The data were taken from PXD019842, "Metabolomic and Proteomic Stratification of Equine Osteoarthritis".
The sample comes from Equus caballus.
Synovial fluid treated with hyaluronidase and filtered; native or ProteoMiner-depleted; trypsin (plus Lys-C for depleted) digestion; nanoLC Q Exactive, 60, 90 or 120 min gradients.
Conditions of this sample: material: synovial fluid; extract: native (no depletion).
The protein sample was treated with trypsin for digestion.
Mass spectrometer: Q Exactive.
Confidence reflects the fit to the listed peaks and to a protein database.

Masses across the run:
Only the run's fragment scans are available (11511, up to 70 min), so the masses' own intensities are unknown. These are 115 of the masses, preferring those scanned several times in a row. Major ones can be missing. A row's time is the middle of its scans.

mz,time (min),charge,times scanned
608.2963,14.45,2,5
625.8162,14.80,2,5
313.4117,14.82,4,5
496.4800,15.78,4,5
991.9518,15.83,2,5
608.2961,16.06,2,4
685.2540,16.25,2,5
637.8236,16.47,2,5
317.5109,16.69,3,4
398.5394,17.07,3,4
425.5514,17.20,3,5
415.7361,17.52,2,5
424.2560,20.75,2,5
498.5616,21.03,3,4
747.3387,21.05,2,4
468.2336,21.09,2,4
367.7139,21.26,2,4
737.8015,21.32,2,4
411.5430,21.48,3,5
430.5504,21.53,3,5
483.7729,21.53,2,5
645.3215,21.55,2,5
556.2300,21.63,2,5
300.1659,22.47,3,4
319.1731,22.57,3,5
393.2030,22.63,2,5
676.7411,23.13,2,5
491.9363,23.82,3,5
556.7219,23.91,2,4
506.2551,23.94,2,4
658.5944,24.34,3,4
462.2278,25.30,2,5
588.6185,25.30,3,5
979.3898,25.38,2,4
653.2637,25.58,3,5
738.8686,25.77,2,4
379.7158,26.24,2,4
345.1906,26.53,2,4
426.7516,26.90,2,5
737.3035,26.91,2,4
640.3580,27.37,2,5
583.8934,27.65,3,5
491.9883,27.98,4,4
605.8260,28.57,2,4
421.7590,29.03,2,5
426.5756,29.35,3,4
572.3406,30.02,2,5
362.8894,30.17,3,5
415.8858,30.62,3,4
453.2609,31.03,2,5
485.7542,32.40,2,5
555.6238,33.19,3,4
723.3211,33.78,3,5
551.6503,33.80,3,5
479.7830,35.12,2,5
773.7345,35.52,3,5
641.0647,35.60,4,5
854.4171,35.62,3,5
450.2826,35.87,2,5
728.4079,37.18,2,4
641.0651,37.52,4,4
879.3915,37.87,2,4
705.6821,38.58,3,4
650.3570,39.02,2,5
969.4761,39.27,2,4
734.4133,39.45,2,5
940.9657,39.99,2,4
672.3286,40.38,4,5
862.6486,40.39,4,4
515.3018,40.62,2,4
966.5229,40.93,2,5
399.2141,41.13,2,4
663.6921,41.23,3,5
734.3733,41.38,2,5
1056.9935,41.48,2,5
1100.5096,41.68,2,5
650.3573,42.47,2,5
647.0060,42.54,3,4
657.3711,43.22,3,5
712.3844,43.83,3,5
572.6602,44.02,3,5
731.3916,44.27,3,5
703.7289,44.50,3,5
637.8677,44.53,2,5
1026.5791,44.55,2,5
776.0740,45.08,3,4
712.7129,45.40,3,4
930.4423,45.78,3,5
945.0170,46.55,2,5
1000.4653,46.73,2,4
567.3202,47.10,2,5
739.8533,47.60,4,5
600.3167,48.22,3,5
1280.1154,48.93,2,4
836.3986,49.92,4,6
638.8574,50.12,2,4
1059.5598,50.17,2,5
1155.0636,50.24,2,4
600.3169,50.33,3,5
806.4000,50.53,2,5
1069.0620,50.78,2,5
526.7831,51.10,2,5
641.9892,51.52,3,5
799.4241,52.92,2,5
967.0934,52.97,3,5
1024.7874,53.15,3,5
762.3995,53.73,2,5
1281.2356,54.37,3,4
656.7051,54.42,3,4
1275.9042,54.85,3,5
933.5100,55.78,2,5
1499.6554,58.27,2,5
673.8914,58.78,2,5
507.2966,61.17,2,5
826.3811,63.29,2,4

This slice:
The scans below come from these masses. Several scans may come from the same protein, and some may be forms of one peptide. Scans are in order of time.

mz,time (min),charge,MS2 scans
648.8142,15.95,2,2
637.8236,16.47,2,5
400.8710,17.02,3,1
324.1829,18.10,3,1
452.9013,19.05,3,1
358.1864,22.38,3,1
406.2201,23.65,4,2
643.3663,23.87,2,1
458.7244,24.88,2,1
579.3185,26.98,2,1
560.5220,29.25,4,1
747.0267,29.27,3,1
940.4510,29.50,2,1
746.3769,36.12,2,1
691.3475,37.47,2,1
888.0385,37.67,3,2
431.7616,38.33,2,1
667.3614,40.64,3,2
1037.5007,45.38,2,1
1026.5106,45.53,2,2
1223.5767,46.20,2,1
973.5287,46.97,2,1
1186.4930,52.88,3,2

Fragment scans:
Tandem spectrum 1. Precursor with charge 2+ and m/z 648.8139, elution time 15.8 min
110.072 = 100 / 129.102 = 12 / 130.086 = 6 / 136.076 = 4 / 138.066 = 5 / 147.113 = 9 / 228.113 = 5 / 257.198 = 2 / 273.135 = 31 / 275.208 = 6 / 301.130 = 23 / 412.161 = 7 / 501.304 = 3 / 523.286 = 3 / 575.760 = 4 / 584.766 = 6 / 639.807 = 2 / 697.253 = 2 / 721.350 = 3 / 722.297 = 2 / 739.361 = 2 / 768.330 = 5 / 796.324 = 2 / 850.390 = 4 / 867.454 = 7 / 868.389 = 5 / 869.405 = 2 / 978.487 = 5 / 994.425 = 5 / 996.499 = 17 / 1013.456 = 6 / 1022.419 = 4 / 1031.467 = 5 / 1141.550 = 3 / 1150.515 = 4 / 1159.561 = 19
Interpreted peaks: 147.113 = y1 +K; 275.208 = y2 +K; 501.304 = y4 +PE; 996.499 = y9; 1159.561 = y10 +Y; 301.130 = b2 +HY; 697.253 = b6; 796.324 = b7 +V; 1022.419 = b9 +PE; 1150.515 = b10 +K; 575.760 = b10²⁺; 129.102 = y1-H2O; 130.086 = y1-NH3; 257.198 = y2-H2O; 978.487 = y9-H2O; 1141.550 = y10-H2O; 273.135 = a2; 768.330 = a7; 994.425 = a9; 639.807 = parent-H2O²⁺; 110.072 = H immonium; 136.076 = Y immonium
Proposed peptides: {"HYEGSTVPEKK + a sodium ion in place of a proton (+21.982 Da) (site open)": "90%"}
Source protein: Haptoglobin (LOC100067869, F6XWM5)

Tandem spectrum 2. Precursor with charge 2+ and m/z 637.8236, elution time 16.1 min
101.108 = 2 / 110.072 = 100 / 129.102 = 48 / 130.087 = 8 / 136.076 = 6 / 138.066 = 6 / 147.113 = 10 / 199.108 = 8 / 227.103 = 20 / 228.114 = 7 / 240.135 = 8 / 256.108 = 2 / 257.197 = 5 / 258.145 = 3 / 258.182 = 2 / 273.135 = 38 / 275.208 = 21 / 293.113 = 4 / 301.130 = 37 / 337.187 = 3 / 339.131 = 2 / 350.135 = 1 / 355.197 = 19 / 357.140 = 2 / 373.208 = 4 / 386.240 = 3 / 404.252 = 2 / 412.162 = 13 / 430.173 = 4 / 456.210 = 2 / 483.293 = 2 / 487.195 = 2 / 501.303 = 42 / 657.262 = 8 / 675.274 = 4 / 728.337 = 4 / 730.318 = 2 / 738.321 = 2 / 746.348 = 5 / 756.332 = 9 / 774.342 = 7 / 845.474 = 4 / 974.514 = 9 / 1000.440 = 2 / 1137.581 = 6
Compared with scan 1, the neutral mass is about 21.98 Da lighter. The peaks in common include that scan's b2, y1, y2 and y4. Moved by the same mass: that scan's b6 to 675.274, b7 to 774.342, b9 to 1000.440, y9 to 974.514, y10 to 1137.581.
Interpreted peaks: 147.113 = y1 +K; 275.208 = y2 +K; 404.252 = y3 +E; 501.303 = y4 +P; 845.474 = y8; 974.514 = y9 +E; 1137.581 = y10 +Y; 301.130 = b2 +HY; 430.173 = b3 +E; 487.195 = b4 +G; 675.274 = b6 +ST; 774.342 = b7 +V; 1000.440 = b9 +PE; 129.102 = y1-H2O; 130.087 = y1-NH3; 257.197 = y2-H2O; 258.182 = y2-NH3; 386.240 = y3-H2O; 483.293 = y4-H2O; 412.162 = b3-H2O; 657.262 = b6-H2O; 756.332 = b7-H2O; 273.135 = a2; 746.348 = a7; 199.108 = internal PE-CO; 227.103 = internal PE; 240.135 = internal EK-H2O; 258.145 = internal EK; 293.113 = internal YE; 337.187 = internal PEK-H2O; 350.135 = internal YEG; 355.197 = internal PEK; 101.108 = K immonium; 110.072 = H immonium; 136.076 = Y immonium
Proposed peptides: {"HYEGSTVPEKK": "99%"}
Source protein: Haptoglobin (LOC100067869, F6XWM5)

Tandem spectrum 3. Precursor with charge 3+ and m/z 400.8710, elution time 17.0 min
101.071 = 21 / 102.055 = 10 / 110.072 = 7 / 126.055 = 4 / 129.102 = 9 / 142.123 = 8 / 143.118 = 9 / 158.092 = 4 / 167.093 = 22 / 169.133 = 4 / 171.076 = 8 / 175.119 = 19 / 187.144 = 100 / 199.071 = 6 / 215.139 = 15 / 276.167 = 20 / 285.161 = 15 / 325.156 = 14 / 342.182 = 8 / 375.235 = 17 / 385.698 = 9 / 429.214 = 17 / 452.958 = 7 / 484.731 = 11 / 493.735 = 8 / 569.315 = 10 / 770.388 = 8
Interpreted peaks: 175.119 = y1 +R; 276.167 = y2 +T; 375.235 = y3 +V; 569.315 = y4 +H[Carbamidomethyl]; 285.161 = y4²⁺; 342.182 = y5²⁺ +N; 770.388 = y6 +S; 385.698 = y6²⁺; 429.214 = y7²⁺ +S; 493.735 = y8²⁺ +E; 215.139 = b2 +TL; 158.092 = y1-NH3; 484.731 = y8-H2O²⁺; 187.144 = a2; 102.055 = E immonium; 110.072 = H immonium
Proposed peptides: {"TLESSNH[Carbamidomethyl]VTR": "90%"}
Source protein: Alpha-2-macroglobulin (A2M, F6RI47)

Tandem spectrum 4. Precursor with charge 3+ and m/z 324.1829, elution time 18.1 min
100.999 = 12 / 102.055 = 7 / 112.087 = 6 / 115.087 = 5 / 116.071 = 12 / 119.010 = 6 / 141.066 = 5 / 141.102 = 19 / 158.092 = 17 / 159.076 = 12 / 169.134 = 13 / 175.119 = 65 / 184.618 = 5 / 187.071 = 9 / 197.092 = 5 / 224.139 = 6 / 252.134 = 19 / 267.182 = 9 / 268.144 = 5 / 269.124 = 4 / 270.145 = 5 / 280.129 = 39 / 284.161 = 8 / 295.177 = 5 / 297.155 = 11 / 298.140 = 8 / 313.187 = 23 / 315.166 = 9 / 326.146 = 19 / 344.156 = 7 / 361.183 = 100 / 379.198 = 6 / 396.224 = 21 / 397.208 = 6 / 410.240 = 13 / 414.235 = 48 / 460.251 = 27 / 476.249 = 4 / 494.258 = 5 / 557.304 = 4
Interpreted peaks: 175.119 = y1 +R; 361.183 = y3 +GE; 460.251 = y4 +V; 557.304 = y5 +P; 187.071 = b1 +[Carbamidomethyl]-E; 315.166 = b2 +K; 414.235 = b3 +V; 158.092 = y1-NH3; 344.156 = y3-NH3; 297.155 = b2-H2O; 298.140 = b2-NH3; 396.224 = b3-H2O; 397.208 = b3-NH3; 494.258 = b4-NH3; 159.076 = a1; 102.055 = E immonium; 112.087 = R-NH3 immonium
Proposed peptides: {"[Carbamidomethyl]-EKVPVGER": "65%", "EK[Carbamidomethyl]VPVGER": "15%", "E[Carbamidomethyl]KVPVGER": "10%"}
Positional isomers that this scan does not fully resolve.
Source protein: Haptoglobin (LOC100067869, F6XWM5)

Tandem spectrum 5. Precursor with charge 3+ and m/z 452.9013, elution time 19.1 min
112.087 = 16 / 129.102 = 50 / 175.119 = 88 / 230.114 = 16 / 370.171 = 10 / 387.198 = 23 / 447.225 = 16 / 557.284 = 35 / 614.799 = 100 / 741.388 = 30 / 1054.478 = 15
Interpreted peaks: 175.119 = y1 +R; 387.198 = y3 +PD; 741.388 = y7; 557.284 = y10²⁺ +SER; 614.799 = y11²⁺ +D; 370.171 = y3-NH3; 447.225 = parent-NH3³⁺; 112.087 = R-NH3 immonium
Proposed peptides: {"KDSERPSGIPDR": "90%"}
Source protein: Immmunoglobulin lambda light chain variable region (IGL, A0A0A1E417)

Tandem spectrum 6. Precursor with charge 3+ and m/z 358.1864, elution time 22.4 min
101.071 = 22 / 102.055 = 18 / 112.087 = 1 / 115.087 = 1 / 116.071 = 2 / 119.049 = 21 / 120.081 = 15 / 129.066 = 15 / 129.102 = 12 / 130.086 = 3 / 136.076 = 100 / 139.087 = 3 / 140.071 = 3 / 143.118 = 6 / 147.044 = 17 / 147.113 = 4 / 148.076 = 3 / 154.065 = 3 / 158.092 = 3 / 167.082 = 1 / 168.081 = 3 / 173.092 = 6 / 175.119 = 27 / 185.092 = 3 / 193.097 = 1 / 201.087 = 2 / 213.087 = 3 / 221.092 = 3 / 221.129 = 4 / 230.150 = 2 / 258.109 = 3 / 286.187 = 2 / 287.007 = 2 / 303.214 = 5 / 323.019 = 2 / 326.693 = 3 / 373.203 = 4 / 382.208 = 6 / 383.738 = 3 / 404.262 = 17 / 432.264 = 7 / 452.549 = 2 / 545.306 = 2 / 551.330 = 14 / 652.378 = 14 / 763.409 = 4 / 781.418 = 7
Interpreted peaks: 175.119 = y1 +R; 303.214 = y2 +K; 404.262 = y3 +T; 551.330 = y4 +F; 652.378 = y5 +T; 326.693 = y5²⁺; 781.418 = y6 +E; 221.092 = b2 +YG; 158.092 = y1-NH3; 286.187 = y2-NH3; 763.409 = y6-H2O; 382.208 = y6-H2O²⁺; 193.097 = a2; 101.071 = internal GA-CO; 129.066 = internal GA; 173.092 = internal AE-CO; 201.087 = internal AE; 230.150 = internal TK; 258.109 = internal GAE; 102.055 = E immonium; 112.087 = R-NH3 immonium; 120.081 = F immonium; 136.076 = Y immonium
Proposed peptides: {"YGAETFTKR": "99%"}
Source protein: Pregnancy zone protein (LOC100061763, F6REX3)

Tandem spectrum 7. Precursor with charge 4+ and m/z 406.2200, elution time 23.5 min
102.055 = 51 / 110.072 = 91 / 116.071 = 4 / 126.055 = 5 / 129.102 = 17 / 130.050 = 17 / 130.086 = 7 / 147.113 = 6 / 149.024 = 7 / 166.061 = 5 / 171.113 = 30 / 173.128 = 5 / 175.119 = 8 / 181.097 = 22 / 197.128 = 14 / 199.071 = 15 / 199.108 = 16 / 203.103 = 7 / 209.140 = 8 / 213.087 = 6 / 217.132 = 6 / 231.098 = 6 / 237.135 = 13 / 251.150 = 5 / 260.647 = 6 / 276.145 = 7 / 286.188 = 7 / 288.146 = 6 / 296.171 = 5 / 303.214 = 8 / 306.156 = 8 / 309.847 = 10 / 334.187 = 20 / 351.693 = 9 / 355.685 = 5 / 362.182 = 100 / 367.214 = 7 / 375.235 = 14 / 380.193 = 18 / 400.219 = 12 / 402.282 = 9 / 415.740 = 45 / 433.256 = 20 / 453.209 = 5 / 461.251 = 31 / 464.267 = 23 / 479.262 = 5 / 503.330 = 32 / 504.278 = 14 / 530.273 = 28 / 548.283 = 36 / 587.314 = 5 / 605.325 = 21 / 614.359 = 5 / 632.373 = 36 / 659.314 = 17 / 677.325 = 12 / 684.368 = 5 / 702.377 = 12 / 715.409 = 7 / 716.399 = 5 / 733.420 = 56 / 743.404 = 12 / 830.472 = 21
Interpreted peaks: 147.113 = y1 +K; 303.214 = y2 +R; 402.282 = y3 +V; 503.330 = y4 +T; 632.373 = y5 +E; 733.420 = y6 +T; 367.214 = y6²⁺; 830.472 = y7 +P; 415.740 = y7²⁺; 464.267 = y8²⁺ +P; 309.847 = y8³⁺; 380.193 = b3 +EIH; 479.262 = b4 +V; 129.102 = y1-H2O; 130.086 = y1-NH3; 286.188 = y2-NH3; 614.359 = y5-H2O; 715.409 = y6-H2O; 716.399 = y6-NH3; 362.182 = b3-H2O; 461.251 = b4-H2O; 548.283 = b5-H2O; 677.325 = b6-H2O; 102.055 = a1; 171.113 = internal PT-CO; 181.097 = internal PT-H2O; 199.108 = internal PT; 203.103 = internal TE-CO; 209.140 = internal HV-CO; 213.087 = internal TE-H2O; 231.098 = internal TE; 237.135 = internal HV; 251.150 = internal IH; 453.209 = internal HVSE; 684.368 = internal PTETVR; 110.072 = H immonium
Proposed peptides: {"EIHVSEPPTETVRK": "99%"}
Source protein: Alpha-2-macroglobulin (A2M, F6RI47)

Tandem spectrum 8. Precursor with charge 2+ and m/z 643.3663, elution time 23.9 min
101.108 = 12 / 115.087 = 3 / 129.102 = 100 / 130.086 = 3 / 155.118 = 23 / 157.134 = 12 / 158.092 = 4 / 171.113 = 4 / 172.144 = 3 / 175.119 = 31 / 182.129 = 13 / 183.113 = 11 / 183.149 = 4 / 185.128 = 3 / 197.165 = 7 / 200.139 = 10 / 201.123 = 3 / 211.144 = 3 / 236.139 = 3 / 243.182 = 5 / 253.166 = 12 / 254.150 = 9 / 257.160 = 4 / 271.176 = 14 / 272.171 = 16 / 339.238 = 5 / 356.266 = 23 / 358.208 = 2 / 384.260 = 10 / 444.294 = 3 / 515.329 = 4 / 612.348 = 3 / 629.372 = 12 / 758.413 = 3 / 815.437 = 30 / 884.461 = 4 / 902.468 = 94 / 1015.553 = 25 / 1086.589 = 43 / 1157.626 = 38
Interpreted peaks: 175.119 = y1 +R; 444.294 = y4 +GLV; 515.329 = y5 +A; 629.372 = y6 +N; 758.413 = y7 +E; 815.437 = y8 +G; 902.468 = y9 +S; 1015.553 = y10 +I; 1086.589 = y11 +A; 1157.626 = y12 +A; 200.139 = b2 +KA; 271.176 = b3 +A; 384.260 = b4 +I; 158.092 = y1-NH3; 257.160 = y2-NH3; 612.348 = y6-NH3; 884.461 = y9-H2O; 182.129 = b2-H2O; 183.113 = b2-NH3; 253.166 = b3-H2O; 254.150 = b3-NH3; 101.108 = a1; 172.144 = a2; 243.182 = a3; 356.266 = a4; 157.134 = internal AI-CO; 171.113 = internal GL; 185.128 = internal AI; 201.123 = internal IS
Proposed peptides: {"KAAISGENAGLVR": "99%"}
Source protein: Inter-alpha-trypsin inhibitor heavy chain H1 (ITIH1, A0A9L0S1S1)

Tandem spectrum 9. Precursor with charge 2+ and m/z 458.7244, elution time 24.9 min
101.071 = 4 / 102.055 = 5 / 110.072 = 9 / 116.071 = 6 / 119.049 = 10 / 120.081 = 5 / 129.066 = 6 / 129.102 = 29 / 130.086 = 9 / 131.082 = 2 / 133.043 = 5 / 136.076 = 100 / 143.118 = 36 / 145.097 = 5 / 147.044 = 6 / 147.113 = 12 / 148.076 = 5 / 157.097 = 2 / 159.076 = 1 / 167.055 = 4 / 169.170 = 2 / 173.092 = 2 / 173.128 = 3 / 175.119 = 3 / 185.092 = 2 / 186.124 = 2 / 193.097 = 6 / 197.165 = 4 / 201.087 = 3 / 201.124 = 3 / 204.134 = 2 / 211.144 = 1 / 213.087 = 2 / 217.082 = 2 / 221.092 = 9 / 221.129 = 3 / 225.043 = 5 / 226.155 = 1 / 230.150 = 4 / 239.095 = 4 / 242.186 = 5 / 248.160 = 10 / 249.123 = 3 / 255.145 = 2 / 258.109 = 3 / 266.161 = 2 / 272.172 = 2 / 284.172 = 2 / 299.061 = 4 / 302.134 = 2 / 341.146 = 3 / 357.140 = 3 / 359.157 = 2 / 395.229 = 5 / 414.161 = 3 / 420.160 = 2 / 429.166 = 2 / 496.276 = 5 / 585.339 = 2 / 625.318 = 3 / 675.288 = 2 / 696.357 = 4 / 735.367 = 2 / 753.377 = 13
Against scan 6, this peptide measures about 156.10 Da lighter. Shared peaks include that scan's b2. Shifted by that mass: scan 6's y2 to 147.113 (y1 here), y3 to 248.160 (y2 here), y4 to 395.229 (y3 here), y5 to 496.276 (y4 here), y6 to 625.318 (y5 here).
Interpreted peaks: 147.113 = y1 +K; 248.160 = y2 +T; 395.229 = y3 +F; 496.276 = y4 +T; 625.318 = y5 +E; 696.357 = y6 +A; 753.377 = y7 +G; 221.092 = b2 +YG; 129.102 = y1-H2O; 130.086 = y1-NH3; 230.150 = y2-H2O; 735.367 = y7-H2O; 193.097 = a2; 101.071 = internal GA-CO; 129.066 = internal GA; 173.092 = internal AE-CO; 201.087 = internal AE; 221.129 = internal TF-CO; 249.123 = internal TF; 258.109 = internal GAE; 302.134 = internal AET; 359.157 = internal GAET; 102.055 = E immonium; 120.081 = F immonium; 136.076 = Y immonium
Proposed peptides: {"YGAETFTK": "99%"}
Source protein: Pregnancy zone protein (LOC100061763, F6REX3)

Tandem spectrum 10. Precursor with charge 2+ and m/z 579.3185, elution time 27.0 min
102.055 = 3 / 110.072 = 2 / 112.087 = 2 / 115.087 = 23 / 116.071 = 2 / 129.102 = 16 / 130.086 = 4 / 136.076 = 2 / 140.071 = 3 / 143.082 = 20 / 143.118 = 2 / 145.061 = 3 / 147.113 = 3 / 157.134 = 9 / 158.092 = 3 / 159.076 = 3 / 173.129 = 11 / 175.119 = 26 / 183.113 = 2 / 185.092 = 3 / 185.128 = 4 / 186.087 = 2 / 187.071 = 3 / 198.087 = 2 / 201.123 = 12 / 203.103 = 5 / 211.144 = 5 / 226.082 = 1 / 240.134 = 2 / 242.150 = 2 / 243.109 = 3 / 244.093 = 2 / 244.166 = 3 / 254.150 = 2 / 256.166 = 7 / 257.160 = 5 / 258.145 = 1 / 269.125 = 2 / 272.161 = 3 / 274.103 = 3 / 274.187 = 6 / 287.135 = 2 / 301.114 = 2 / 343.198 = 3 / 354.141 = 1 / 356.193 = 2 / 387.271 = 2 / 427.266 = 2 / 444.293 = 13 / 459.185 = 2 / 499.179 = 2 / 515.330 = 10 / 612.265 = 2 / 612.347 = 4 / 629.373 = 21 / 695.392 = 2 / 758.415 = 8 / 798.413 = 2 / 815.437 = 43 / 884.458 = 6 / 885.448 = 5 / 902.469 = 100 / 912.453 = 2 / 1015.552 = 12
Against scan 8, this peptide measures about 128.10 Da lighter. Recurring here: scan 8's y1, y4, y5, y6, y7, y8, y9 and y10. Shifted by that mass: scan 8's b3 to 143.082 (b2 here), b4 to 256.166 (b3 here).
Interpreted peaks: 175.119 = y1 +R; 274.187 = y2 +V; 387.271 = y3 +L; 444.293 = y4 +G; 515.330 = y5 +A; 629.373 = y6 +N; 758.415 = y7 +E; 815.437 = y8 +G; 902.469 = y9 +S; 1015.552 = y10 +I; 143.082 = b2 +AA; 256.166 = b3 +I; 343.198 = b4 +S; 158.092 = y1-NH3; 257.160 = y2-NH3; 427.266 = y4-NH3; 612.347 = y6-NH3; 798.413 = y8-NH3; 885.448 = y9-NH3; 115.087 = a2; 145.061 = internal SG; 157.134 = internal AI-CO; 159.076 = internal GE-CO; 173.129 = internal IS-CO; 183.113 = internal IS-H2O; 185.128 = internal AI; 186.087 = internal NA; 187.071 = internal GE; 201.123 = internal IS; 226.082 = internal EN-H2O; 240.134 = internal ISG-H2O; 242.150 = internal AGL; 243.109 = internal NAG; 244.093 = internal EN; 254.150 = internal AIS-H2O; 258.145 = internal ISG; 272.161 = internal AIS; 274.103 = internal SGE; 301.114 = internal GEN; 356.193 = internal NAGL; 102.055 = E immonium; 112.087 = R-NH3 immonium
Proposed peptides: {"AAISGENAGLVR": "99%"}
Source protein: Inter-alpha-trypsin inhibitor heavy chain H1 (ITIH1, A0A9L0S1S1)

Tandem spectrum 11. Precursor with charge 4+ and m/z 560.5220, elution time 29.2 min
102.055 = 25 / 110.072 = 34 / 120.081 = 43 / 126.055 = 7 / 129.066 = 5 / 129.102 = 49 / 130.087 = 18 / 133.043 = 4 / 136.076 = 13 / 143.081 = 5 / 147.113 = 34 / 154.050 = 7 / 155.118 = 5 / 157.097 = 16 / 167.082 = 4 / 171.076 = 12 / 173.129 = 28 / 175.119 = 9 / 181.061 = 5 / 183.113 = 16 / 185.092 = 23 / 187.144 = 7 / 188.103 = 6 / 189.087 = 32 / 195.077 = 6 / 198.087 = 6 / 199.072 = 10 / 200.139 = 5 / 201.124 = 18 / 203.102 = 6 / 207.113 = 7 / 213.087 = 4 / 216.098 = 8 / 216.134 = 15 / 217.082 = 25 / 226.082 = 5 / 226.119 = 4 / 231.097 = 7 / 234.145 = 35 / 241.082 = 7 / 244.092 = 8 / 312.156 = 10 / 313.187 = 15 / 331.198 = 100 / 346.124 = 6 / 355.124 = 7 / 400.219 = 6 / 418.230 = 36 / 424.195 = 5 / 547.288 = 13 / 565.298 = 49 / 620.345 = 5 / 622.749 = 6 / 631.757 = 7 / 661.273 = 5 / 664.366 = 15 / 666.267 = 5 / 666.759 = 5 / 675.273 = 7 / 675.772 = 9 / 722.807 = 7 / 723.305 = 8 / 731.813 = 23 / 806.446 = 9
Interpreted peaks: 147.113 = y1 +K; 234.145 = y2 +S; 331.198 = y3 +P; 418.230 = y4 +S; 565.298 = y5 +F; 664.366 = y6 +V; 201.124 = b2 +LS; 731.813 = b13²⁺; 129.102 = y1-H2O; 130.087 = y1-NH3; 216.134 = y2-H2O; 313.187 = y3-H2O; 157.097 = y3-H2O²⁺; 400.219 = y4-H2O; 547.288 = y5-H2O; 183.113 = b2-H2O; 312.156 = b3-H2O; 722.807 = b13-H2O²⁺; 723.305 = b13-NH3²⁺; 173.129 = a2; 167.082 = internal SP-H2O; 185.092 = internal SP; 189.087 = internal SE-CO; 199.072 = internal SE-H2O; 216.098 = internal EN-CO; 217.082 = internal SE; 226.082 = internal EN-H2O; 244.092 = internal EN; 346.124 = internal SEE; 424.195 = internal HTAN; 102.055 = E immonium; 110.072 = H immonium; 120.081 = F immonium
Proposed peptides: {"LSEENEEAHHTANLVFSPSK": "90%"}
Source protein: Alpha-2-macroglobulin (A2M, F6RI47)

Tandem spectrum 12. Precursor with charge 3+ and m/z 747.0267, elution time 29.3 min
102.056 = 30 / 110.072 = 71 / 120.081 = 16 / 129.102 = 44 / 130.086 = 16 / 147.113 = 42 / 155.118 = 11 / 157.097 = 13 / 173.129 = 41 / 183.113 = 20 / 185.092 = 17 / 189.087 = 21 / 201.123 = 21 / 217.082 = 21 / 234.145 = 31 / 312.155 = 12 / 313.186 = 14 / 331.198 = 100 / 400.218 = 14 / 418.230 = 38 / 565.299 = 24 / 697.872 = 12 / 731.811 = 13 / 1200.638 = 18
Same neutral mass as scan 11, in a different charge state and at about the same time. Shared peaks include that scan's b2, b13²⁺, y1, y2, y3, y4 and y5.
Interpreted peaks: 147.113 = y1 +K; 234.145 = y2 +S; 331.198 = y3 +P; 418.230 = y4 +S; 565.299 = y5 +F; 1200.638 = y11; 201.123 = b2 +LS; 731.811 = b13²⁺; 129.102 = y1-H2O; 130.086 = y1-NH3; 313.186 = y3-H2O; 157.097 = y3-H2O²⁺; 400.218 = y4-H2O; 183.113 = b2-H2O; 312.155 = b3-H2O; 173.129 = a2; 185.092 = internal SP; 189.087 = internal SE-CO; 217.082 = internal SE; 102.056 = E immonium; 110.072 = H immonium; 120.081 = F immonium
Proposed peptides: {"LSEENEEAHHTANLVFSPSK": "90%"}
Source protein: Alpha-2-macroglobulin (A2M, F6RI47)

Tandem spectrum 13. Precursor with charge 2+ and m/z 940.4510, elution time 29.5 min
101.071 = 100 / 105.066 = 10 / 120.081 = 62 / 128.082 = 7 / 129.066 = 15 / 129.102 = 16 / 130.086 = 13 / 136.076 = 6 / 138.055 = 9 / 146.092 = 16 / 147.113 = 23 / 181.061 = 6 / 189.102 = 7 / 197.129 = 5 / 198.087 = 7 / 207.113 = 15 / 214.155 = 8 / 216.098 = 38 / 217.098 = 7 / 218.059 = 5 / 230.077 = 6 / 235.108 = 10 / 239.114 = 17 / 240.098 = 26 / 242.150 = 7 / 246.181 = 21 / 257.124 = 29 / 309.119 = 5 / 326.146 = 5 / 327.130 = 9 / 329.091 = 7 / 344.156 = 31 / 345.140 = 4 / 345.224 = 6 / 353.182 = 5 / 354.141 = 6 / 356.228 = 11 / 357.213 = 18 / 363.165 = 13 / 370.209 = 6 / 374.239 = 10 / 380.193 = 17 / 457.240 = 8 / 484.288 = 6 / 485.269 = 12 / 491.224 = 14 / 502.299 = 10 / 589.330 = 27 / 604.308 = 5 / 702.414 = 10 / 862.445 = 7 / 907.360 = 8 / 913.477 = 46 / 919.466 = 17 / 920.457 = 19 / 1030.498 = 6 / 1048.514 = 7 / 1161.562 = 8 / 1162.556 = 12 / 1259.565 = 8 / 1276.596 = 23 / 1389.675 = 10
Interpreted peaks: 147.113 = y1 +K; 246.181 = y2 +V; 374.239 = y3 +Q; 502.299 = y4 +Q; 589.330 = y5 +S; 702.414 = y6 +L; 862.445 = y7 +C[Carbamidomethyl]; 919.466 = y8 +G; 1048.514 = y9 +Q[Deamidated]; 1162.556 = y10 +N; 1276.596 = y11 +N; 1389.675 = y12 +L; 235.108 = b2 +FS; 363.165 = b3 +Q; 491.224 = b4 +Q; 604.308 = b5 +L; 129.102 = y1-H2O; 130.086 = y1-NH3; 356.228 = y3-H2O; 357.213 = y3-NH3; 484.288 = y4-H2O; 485.269 = y4-NH3; 1030.498 = y9-H2O; 1259.565 = y11-NH3; 217.098 = b2-H2O; 207.113 = a2; 326.146 = internal SQQ-H2O; 344.156 = internal SQQ; 370.209 = internal QQL; 457.240 = internal SQQL; 101.071 = Q immonium; 120.081 = F immonium
Proposed peptides: {"FSQQLNNQ[Deamidated]GC[Carbamidomethyl]LSQQVK": "65%", "FSQQLNN[Deamidated]QGC[Carbamidomethyl]LSQQVK": "25%", "FSQQLN[Deamidated]NQGC[Carbamidomethyl]LSQQVK": "5%"}
Positional isomers that this scan does not fully resolve.
Source protein: Alpha-2-macroglobulin (A2M, F6RI47)

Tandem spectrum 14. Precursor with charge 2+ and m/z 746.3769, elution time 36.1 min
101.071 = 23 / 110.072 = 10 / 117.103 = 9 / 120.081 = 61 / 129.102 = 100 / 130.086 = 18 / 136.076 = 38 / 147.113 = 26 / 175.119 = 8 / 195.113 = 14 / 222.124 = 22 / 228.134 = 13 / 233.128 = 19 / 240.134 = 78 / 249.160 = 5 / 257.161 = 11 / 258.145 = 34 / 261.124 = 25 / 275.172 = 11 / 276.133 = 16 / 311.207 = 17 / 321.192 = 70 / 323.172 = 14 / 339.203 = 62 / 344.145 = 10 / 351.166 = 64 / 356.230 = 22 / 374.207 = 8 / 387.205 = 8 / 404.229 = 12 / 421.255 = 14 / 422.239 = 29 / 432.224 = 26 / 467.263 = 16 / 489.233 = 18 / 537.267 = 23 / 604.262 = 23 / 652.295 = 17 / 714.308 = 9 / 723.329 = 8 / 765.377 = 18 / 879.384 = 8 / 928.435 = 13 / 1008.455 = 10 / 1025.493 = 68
Interpreted peaks: 147.113 = y1 +K; 275.172 = y2 +Q; 422.239 = y3 +F; 537.267 = y4 +D; 652.295 = y5 +D; 765.377 = y6 +L; 928.435 = y7 +Y; 1025.493 = y8 +P; 240.134 = b2 +[Gln->pyro-Glu]-QK; 339.203 = b3 +V; 467.263 = b4 +Q; 129.102 = y1-H2O; 130.086 = y1-NH3; 257.161 = y2-H2O; 258.145 = y2-NH3; 404.229 = y3-H2O; 222.124 = b2-H2O; 321.192 = b3-H2O; 311.207 = a3; 228.134 = internal VQ; 233.128 = internal PY-CO; 261.124 = internal PY; 276.133 = internal FQ; 344.145 = internal LDD; 356.230 = internal KVQ; 374.207 = internal PYL; 489.233 = internal PYLD; 604.262 = internal PYLDD; 101.071 = Q immonium; 120.081 = F immonium; 136.076 = Y immonium
Proposed peptides: {"[Gln->pyro-Glu]-QKVQPYLDDFQK": "99%"}
Source protein: Apolipoprotein A-I (APOA1, A0A9L0RR06)

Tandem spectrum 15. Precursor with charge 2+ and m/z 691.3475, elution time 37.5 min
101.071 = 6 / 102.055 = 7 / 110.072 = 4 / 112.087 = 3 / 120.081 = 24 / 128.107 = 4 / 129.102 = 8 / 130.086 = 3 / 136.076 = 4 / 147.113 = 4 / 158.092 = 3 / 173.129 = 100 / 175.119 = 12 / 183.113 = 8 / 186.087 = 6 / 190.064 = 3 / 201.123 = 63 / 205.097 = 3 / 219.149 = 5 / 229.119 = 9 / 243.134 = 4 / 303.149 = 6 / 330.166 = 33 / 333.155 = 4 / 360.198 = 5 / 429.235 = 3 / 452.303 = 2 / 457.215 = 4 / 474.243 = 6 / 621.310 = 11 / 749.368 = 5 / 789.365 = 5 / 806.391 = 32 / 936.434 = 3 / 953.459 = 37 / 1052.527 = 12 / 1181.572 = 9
Interpreted peaks: 175.119 = y1 +R; 360.198 = y3 +GQ; 474.243 = y4 +N; 621.310 = y5 +F; 749.368 = y6 +Q; 806.391 = y7 +G; 953.459 = y8 +F; 1052.527 = y9 +V; 1181.572 = y10 +E; 201.123 = b2 +SI; 330.166 = b3 +E; 429.235 = b4 +V; 158.092 = y1-NH3; 457.215 = y4-NH3; 789.365 = y7-NH3; 936.434 = y8-NH3; 183.113 = b2-H2O; 173.129 = a2; 186.087 = internal GQ; 205.097 = internal FG; 229.119 = internal EV; 243.134 = internal IE; 333.155 = internal FGQ; 101.071 = Q immonium; 102.055 = E immonium; 112.087 = R-NH3 immonium; 120.081 = F immonium
Proposed peptides: {"SIEVFGQFNGQR": "99%"}
Source protein: Complement component C9 (C9, P48770)

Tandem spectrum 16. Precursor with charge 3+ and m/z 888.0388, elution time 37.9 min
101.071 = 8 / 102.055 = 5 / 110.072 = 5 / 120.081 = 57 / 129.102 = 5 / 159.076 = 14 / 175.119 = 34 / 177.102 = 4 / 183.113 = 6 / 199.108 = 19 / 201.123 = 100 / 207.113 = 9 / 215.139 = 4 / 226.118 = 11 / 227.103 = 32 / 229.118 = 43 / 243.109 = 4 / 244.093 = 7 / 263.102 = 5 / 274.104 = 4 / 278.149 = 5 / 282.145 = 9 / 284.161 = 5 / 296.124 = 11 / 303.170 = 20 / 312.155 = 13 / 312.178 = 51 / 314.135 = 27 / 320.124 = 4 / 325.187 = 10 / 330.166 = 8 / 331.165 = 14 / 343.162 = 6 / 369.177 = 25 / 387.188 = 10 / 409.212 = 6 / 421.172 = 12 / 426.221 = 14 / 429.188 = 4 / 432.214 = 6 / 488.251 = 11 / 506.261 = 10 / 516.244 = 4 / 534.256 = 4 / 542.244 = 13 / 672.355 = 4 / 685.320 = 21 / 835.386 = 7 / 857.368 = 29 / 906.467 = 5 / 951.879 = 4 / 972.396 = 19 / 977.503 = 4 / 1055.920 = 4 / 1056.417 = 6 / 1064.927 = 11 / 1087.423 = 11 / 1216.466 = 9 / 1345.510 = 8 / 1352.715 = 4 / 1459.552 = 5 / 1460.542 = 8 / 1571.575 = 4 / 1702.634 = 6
Interpreted peaks: 175.119 = y1 +R; 312.178 = y2 +H; 426.221 = y3 +N; 685.320 = y5 +C[Carbamidomethyl]V; 343.162 = y5²⁺; 857.368 = y7 +GD; 429.188 = y7²⁺; 972.396 = y8 +D; 1087.423 = y9 +D; 1216.466 = y10 +E; 1345.510 = y11 +E; 1460.542 = y12 +N[Deamidated]; 1702.634 = y14 +NQ; 951.879 = y16²⁺ +SL; 1064.927 = y18²⁺ +PE; 229.118 = b2 +DL; 330.166 = b3 +T; 387.188 = b4 +G; 534.256 = b5 +F; 1571.575 = y13-NH3; 1055.920 = y18-H2O²⁺; 1056.417 = y18-NH3²⁺; 312.155 = b3-H2O; 369.177 = b4-H2O; 516.244 = b5-H2O; 201.123 = a2; 506.261 = a5; 159.076 = internal TG; 199.108 = internal PE-CO; 215.139 = internal LT; 227.103 = internal PE; 243.109 = internal NQ; 244.093 = internal QN[Deamidated]; 296.124 = internal PES-H2O; 314.135 = internal PES; 101.071 = Q immonium; 102.055 = E immonium; 110.072 = H immonium; 120.081 = F immonium
Proposed peptides: {"DLTGFPESLNQN[Deamidated]EEDDGDC[Carbamidomethyl]VNHR": "45%", "DLTGFPESLN[Deamidated]QNEEDDGDC[Carbamidomethyl]VNHR": "35%", "DLTGFPESLNQ[Deamidated]NEEDDGDC[Carbamidomethyl]VNHR": "20%"}
Positional isomers that this scan does not fully resolve.
Source protein: Alpha-2-macroglobulin (A2M, F6RI47)

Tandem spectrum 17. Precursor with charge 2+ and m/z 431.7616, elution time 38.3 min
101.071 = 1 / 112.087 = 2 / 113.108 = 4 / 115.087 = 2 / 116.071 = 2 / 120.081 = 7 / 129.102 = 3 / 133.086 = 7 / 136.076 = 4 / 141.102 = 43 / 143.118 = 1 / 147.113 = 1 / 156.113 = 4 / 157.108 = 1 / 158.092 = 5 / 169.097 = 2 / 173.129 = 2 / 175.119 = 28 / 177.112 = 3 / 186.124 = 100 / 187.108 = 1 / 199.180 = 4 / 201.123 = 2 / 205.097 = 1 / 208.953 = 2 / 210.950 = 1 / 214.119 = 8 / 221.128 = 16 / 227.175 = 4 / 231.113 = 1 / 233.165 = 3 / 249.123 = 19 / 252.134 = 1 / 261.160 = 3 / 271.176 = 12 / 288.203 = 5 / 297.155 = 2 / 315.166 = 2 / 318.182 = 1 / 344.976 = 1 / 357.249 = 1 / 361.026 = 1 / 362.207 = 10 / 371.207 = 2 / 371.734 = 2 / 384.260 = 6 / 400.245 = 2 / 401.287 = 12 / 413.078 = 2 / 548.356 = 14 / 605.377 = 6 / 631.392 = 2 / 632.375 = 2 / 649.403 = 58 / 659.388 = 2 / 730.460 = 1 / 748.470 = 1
Interpreted peaks: 175.119 = y1 +R; 288.203 = y2 +L; 401.287 = y3 +I; 548.356 = y4 +F; 649.403 = y5 +T; 748.470 = y6 +V; 214.119 = b2 +NV; 315.166 = b3 +T; 157.108 = y1-H2O; 158.092 = y1-NH3; 271.176 = y2-NH3; 384.260 = y3-NH3; 631.392 = y5-H2O; 632.375 = y5-NH3; 730.460 = y6-H2O; 297.155 = b3-H2O; 186.124 = a2; 173.129 = internal VT-CO; 199.180 = internal IL-CO; 201.123 = internal VT; 221.128 = internal TF-CO; 227.175 = internal IL; 231.113 = internal TF-H2O; 233.165 = internal FI-CO; 249.123 = internal TF; 261.160 = internal FI; 362.207 = internal TFI; 112.087 = R-NH3 immonium; 120.081 = F immonium
Proposed peptides: {"NVTFILR": "99%"}
Source protein: Mucin 4, cell surface associated (A0A5F5PJL2)

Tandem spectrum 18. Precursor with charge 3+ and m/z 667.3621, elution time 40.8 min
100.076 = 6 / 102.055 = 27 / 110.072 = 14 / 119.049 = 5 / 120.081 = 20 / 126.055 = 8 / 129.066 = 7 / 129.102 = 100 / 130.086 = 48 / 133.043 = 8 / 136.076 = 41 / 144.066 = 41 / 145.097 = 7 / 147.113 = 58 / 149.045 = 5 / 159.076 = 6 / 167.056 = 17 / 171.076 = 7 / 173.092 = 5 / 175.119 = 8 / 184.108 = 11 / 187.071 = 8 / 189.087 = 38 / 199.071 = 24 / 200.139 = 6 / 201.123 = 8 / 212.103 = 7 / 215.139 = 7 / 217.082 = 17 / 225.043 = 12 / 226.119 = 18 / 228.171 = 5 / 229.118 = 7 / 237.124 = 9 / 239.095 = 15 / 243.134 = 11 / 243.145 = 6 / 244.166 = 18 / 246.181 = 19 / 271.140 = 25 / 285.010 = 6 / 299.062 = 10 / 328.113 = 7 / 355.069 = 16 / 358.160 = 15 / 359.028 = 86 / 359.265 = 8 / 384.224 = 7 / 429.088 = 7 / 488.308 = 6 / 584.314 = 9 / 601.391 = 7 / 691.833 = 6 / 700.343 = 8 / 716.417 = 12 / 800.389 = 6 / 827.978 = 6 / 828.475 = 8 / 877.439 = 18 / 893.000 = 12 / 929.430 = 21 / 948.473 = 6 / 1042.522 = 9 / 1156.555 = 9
Interpreted peaks: 147.113 = y1 +K; 246.181 = y2 +V; 359.265 = y3 +L; 488.308 = y4 +E; 601.391 = y5 +L; 716.417 = y6 +D; 827.978 = y14²⁺; 217.082 = b2 +DT; 800.389 = b7; 929.430 = b8 +E; 1042.522 = b9 +L; 1156.555 = b10 +N; 700.343 = b12²⁺ +KD; 129.102 = y1-H2O; 130.086 = y1-NH3; 228.171 = y2-H2O; 199.071 = b2-H2O; 328.113 = b3-H2O; 691.833 = b12-NH3²⁺; 189.087 = a2; 358.160 = internal DLE; 102.055 = E immonium; 828.475 = y14²⁺ 13C
Proposed peptides: {"DTEGLRQELNKDLELVK": "99%"}
Source protein: Apolipoprotein A-I (APOA1, A0A9L0RR06)

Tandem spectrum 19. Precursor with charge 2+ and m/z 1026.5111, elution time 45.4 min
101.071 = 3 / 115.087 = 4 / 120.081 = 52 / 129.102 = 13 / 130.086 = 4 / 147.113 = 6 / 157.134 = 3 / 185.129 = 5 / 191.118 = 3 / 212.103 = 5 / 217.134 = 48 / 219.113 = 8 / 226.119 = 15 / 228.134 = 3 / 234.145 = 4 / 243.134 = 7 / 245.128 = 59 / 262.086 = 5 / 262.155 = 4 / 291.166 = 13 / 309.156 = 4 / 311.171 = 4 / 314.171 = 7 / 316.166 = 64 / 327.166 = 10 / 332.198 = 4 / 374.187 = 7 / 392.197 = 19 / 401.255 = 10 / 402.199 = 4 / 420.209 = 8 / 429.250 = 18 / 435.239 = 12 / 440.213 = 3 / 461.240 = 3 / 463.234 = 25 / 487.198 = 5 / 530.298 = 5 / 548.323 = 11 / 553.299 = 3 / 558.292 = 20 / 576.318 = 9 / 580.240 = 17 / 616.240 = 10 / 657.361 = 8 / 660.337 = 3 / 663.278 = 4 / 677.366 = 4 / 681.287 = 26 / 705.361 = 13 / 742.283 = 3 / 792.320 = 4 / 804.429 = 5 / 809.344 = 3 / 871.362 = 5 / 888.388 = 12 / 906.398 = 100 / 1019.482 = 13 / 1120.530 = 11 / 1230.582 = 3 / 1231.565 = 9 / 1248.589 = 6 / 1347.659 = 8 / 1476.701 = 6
Interpreted peaks: 147.113 = y1 +K; 234.145 = y2 +S; 291.166 = y3 +G; 420.209 = y4 +E; 580.240 = y5 +C[Carbamidomethyl]; 681.287 = y6 +T; 809.344 = y7 +Q; 906.398 = y8 +P; 1019.482 = y9 +L; 1120.530 = y10 +T; 1248.589 = y11 +Q; 1347.659 = y12 +V; 1476.701 = y13 +E; 245.128 = b2 +FP; 392.197 = b3 +F; 463.234 = b4 +A; 576.318 = b5 +L; 705.361 = b6 +E; 804.429 = b7 +V; 129.102 = y1-H2O; 130.086 = y1-NH3; 402.199 = y4-H2O; 663.278 = y6-H2O; 792.320 = y7-NH3; 888.388 = y8-H2O; 1230.582 = y11-H2O; 1231.565 = y11-NH3; 374.187 = b3-H2O; 217.134 = a2; 435.239 = a4; 548.323 = a5; 677.366 = a6; 157.134 = internal AL-CO; 185.129 = internal AL; 191.118 = internal FA-CO; 219.113 = internal FA; 226.119 = internal PQ; 228.134 = internal VQ; 243.134 = internal LE; 262.086 = internal TC[Carbamidomethyl]; 309.156 = internal PQT-H2O; 314.171 = internal ALE; 316.166 = internal PFA; 327.166 = internal PQT; 332.198 = internal FAL; 429.250 = internal PFAL; 461.240 = internal FALE; 487.198 = internal PQTC[Carbamidomethyl]; 558.292 = internal PFALE; 616.240 = internal PQTC[Carbamidomethyl]E; 657.361 = internal PFALEV; 101.071 = Q immonium; 120.081 = F immonium
Proposed peptides: {"FPFALEVQTLPQTC[Carbamidomethyl]EGSK": "99%"}
Source protein: Alpha-2-macroglobulin (A2M, F6RI47)

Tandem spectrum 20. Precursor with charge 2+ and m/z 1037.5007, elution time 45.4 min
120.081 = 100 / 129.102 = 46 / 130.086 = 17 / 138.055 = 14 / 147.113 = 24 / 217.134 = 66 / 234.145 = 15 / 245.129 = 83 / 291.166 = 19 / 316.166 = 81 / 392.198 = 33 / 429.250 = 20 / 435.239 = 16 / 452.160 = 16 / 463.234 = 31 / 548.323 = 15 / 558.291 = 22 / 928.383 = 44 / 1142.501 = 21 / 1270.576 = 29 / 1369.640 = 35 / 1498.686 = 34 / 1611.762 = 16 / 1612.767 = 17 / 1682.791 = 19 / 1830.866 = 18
Compared with scan 19, the neutral mass is about 21.98 Da heavier. The peaks in common include scan 19's b2, b3, b4, y1, y2 and y3. Shifted by that mass: scan 19's y8 to 928.383, y11 to 1270.576, y12 to 1369.640, y13 to 1498.686.
Interpreted peaks: 147.113 = y1 +K; 234.145 = y2 +S; 291.166 = y3 +G; 928.383 = y8; 1270.576 = y11 +QTL; 1369.640 = y12 +V; 1498.686 = y13 +E; 1611.762 = y14 +L; 1682.791 = y15 +A; 245.129 = b2 +FP; 392.198 = b3 +F; 463.234 = b4 +A; 129.102 = y1-H2O; 130.086 = y1-NH3; 217.134 = a2; 435.239 = a4; 316.166 = internal PFA; 429.250 = internal PFAL; 558.291 = internal PFALE; 120.081 = F immonium; 1612.767 = y14 13C
Proposed peptides: {"FPFALEVQTLPQTC[Carbamidomethyl]EGSK, carrying a sodium ion in place of a proton (+21.982 Da) at an undetermined site": "90%"}
Source protein: Alpha-2-macroglobulin (A2M, F6RI47)

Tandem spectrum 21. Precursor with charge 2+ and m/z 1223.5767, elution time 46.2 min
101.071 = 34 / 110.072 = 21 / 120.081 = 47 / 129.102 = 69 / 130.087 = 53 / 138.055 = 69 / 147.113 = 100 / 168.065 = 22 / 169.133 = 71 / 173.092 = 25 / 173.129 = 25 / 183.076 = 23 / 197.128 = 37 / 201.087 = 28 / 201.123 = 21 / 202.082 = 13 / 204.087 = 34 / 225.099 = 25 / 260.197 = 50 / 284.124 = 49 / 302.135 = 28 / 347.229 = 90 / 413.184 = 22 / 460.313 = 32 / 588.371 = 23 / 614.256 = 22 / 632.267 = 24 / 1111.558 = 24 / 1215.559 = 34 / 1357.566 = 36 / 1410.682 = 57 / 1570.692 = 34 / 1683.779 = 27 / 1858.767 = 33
Interpreted peaks: 147.113 = y1 +K; 260.197 = y2 +L; 347.229 = y3 +S; 460.313 = y4 +L; 588.371 = y5 +Q; 1111.558 = y10; 1410.682 = y13 +PSD; 1570.692 = y14 +C[Carbamidomethyl]; 1683.779 = y15 +L; 201.087 = b2 +EA; 302.135 = b3 +T; 1858.767 = b17; 129.102 = y1-H2O; 130.087 = y1-NH3; 183.076 = b2-H2O; 284.124 = b3-H2O; 632.267 = b6-H2O; 173.092 = a2; 173.129 = internal SL-CO; 201.123 = internal SL; 202.082 = internal NS; 101.071 = Q immonium; 120.081 = F immonium
Proposed peptides: {"EATFNSLLC[Carbamidomethyl]PSDAEVSDQLSLK with a sodium ion in place of a proton (+21.982 Da); the site is not settled": "90%"}
Source protein: Alpha-2-macroglobulin (A2M, F6RI47)

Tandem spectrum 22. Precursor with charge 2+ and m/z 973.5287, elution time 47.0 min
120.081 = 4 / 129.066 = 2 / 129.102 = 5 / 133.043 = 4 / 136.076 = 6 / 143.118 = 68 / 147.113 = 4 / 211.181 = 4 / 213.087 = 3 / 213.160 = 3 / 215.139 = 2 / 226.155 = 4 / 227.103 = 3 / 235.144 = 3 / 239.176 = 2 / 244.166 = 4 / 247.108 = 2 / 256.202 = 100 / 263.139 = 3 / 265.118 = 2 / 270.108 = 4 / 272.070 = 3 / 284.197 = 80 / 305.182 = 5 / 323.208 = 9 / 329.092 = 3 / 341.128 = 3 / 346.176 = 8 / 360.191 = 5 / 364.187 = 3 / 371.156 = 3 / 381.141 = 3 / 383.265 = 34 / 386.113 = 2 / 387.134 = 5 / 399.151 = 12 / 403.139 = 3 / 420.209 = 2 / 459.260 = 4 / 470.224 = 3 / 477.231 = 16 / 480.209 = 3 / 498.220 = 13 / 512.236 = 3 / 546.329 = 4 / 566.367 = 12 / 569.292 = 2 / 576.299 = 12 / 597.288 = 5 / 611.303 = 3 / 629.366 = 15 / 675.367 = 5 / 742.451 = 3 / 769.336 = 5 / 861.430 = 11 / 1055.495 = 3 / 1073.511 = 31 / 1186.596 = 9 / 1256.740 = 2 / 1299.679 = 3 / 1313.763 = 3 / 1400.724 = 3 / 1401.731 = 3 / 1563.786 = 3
Interpreted peaks: 147.113 = y1 +K; 305.182 = y3 +SA; 420.209 = y4 +D; 477.231 = y5 +G; 576.299 = y6 +V; 675.367 = y7 +V; 861.430 = y9 +GE; 1073.511 = y11 +PD; 1186.596 = y12 +L; 1299.679 = y13 +I; 1400.724 = y14 +T; 1563.786 = y15 +Y; 284.197 = b2 +[Carbamidomethyl]-LL; 383.265 = b3 +V; 546.329 = b4 +Y; 129.102 = y1-H2O; 1055.495 = y11-H2O; 629.366 = b5-H2O; 742.451 = b6-H2O; 143.118 = a1; 256.202 = a2; 213.087 = internal PD; 213.160 = internal LV; 215.139 = internal TI; 235.144 = internal VY-CO; 247.108 = internal YT-H2O; 263.139 = internal VY; 265.118 = internal YT; 270.108 = internal PDG; 346.176 = internal VYT-H2O; 364.187 = internal VYT; 399.151 = internal PDGE; 498.220 = internal PDGEV; 597.288 = internal PDGEVV; 136.076 = Y immonium; 1401.731 = y14 13C
Proposed peptides: {"[Carbamidomethyl]-LLVYTILPDGEVVGDSAK": "70%"}
Source protein: Alpha-2-macroglobulin (A2M, F6RI47), if the peptide is right

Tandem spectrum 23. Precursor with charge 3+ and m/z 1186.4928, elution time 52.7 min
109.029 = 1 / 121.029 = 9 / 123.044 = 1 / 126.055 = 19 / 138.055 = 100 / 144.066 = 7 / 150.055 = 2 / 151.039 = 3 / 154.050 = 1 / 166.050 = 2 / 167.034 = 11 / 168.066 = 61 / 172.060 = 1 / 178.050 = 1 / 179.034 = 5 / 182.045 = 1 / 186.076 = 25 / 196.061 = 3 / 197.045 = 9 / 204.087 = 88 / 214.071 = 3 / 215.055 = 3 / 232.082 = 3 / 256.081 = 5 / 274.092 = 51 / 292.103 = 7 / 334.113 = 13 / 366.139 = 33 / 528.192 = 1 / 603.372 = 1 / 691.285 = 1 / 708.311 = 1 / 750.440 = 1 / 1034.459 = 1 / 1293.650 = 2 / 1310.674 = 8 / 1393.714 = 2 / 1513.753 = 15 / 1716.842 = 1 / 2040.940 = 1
Interpreted peaks: 603.372 = y5; 750.440 = y6 +F; 708.311 = b6; 691.285 = b6-NH3; 1034.459 = b9-NH3; 138.055 = ox HexNAc fragment; 144.066 = ox HexNAc fragment; 168.066 = ox HexNAc-2H2O; 186.076 = ox HexNAc-H2O; 204.087 = ox HexNAc; 274.092 = ox NeuAc-H2O; 292.103 = ox NeuAc; 366.139 = ox HexHexNAc; 528.192 = ox Hex2HexNAc; 1310.674 = Y0; 1513.753 = Y1; 1716.842 = Y2; 2040.940 = Y4
Proposed peptides: {"NANFN[Glycan:HexNAc5Hex4NeuAc2]FTELLK at M+1": "90%"}
Source protein: Haptoglobin (LOC100067869, F6XWM5)

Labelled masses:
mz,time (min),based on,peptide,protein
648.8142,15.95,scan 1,HYEGSTVPEKK with a sodium ion in place of a proton (+21.982 Da); the site is not settled,Haptoglobin (F6XWM5)
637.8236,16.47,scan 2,HYEGSTVPEKK,Haptoglobin (F6XWM5)
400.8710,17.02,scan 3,TLESSNH[Carbamidomethyl]VTR,A2M
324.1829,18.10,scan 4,[Carbamidomethyl]-EKVPVGER (site uncertain),Haptoglobin (F6XWM5)
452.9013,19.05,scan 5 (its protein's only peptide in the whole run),KDSERPSGIPDR,IGL (rests on one peptide)
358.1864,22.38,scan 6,YGAETFTKR,Pregnancy zone protein (F6REX3)
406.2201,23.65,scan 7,EIHVSEPPTETVRK,A2M
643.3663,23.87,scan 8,KAAISGENAGLVR,ITIH1
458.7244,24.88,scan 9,YGAETFTK,Pregnancy zone protein (F6REX3)
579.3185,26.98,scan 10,AAISGENAGLVR,ITIH1
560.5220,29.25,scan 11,LSEENEEAHHTANLVFSPSK,A2M
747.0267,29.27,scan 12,LSEENEEAHHTANLVFSPSK,A2M
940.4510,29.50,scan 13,FSQQLNNQ[Deamidated]GC[Carbamidomethyl]LSQQVK (site uncertain),A2M
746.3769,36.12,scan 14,[Gln->pyro-Glu]-QKVQPYLDDFQK,APOA1
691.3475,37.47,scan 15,SIEVFGQFNGQR,C9
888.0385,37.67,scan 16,DLTGFPESLNQN[Deamidated]EEDDGDC[Carbamidomethyl]VNHR (site uncertain),A2M
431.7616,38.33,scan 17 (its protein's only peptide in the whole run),NVTFILR,"Mucin 4, cell surface associated (A0A5F5PJL2) (rests on one peptide)"
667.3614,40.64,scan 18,DTEGLRQELNKDLELVK,APOA1
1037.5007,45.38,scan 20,FPFALEVQTLPQTC[Carbamidomethyl]EGSK with a sodium ion in place of a proton (+21.982 Da) (unlocalised),A2M
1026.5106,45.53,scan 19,FPFALEVQTLPQTC[Carbamidomethyl]EGSK,A2M
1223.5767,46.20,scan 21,"EATFNSLLC[Carbamidomethyl]PSDAEVSDQLSLK plus a sodium ion in place of a proton (+21.982 Da), site not determined",A2M
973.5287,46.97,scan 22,[Carbamidomethyl]-LLVYTILPDGEVVGDSAK (uncertain),"A2M, if the peptide is right"
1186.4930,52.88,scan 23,NANFN[Glycan:HexNAc5Hex4NeuAc2]FTELLK at M+1,Haptoglobin (F6XWM5)

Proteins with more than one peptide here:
- Scans 1, 2, 4 and 23: 3 peptides of Haptoglobin (LOC100067869, F6XWM5). These scans cover residues 214-221, 247-257 and 272-282 of its 366 residues.
- Scans 3, 7, 11, 12, 13, 16, 19, 20 and 21: 7 peptides of Alpha-2-macroglobulin (A2M, F6RI47). These scans cover residues 290-305, 437-456, 626-648, 723-736, 916-937, 1341-1358 and 1400-1409 of its 1476 residues. Scan 22 may belong here too.
- Scans 6 and 9: 2 peptides of Pregnancy zone protein (LOC100061763, F6REX3). These scans cover residues 1269-1277 of its 1477 residues.
- Scans 8 and 10: 2 peptides of Inter-alpha-trypsin inhibitor heavy chain H1 (ITIH1, A0A9L0S1S1). These scans cover residues 124-136 of its 908 residues.
- Scans 14 and 18: 2 peptides of Apolipoprotein A-I (APOA1, A0A9L0RR06). These scans cover residues 101-129 of its 251 residues.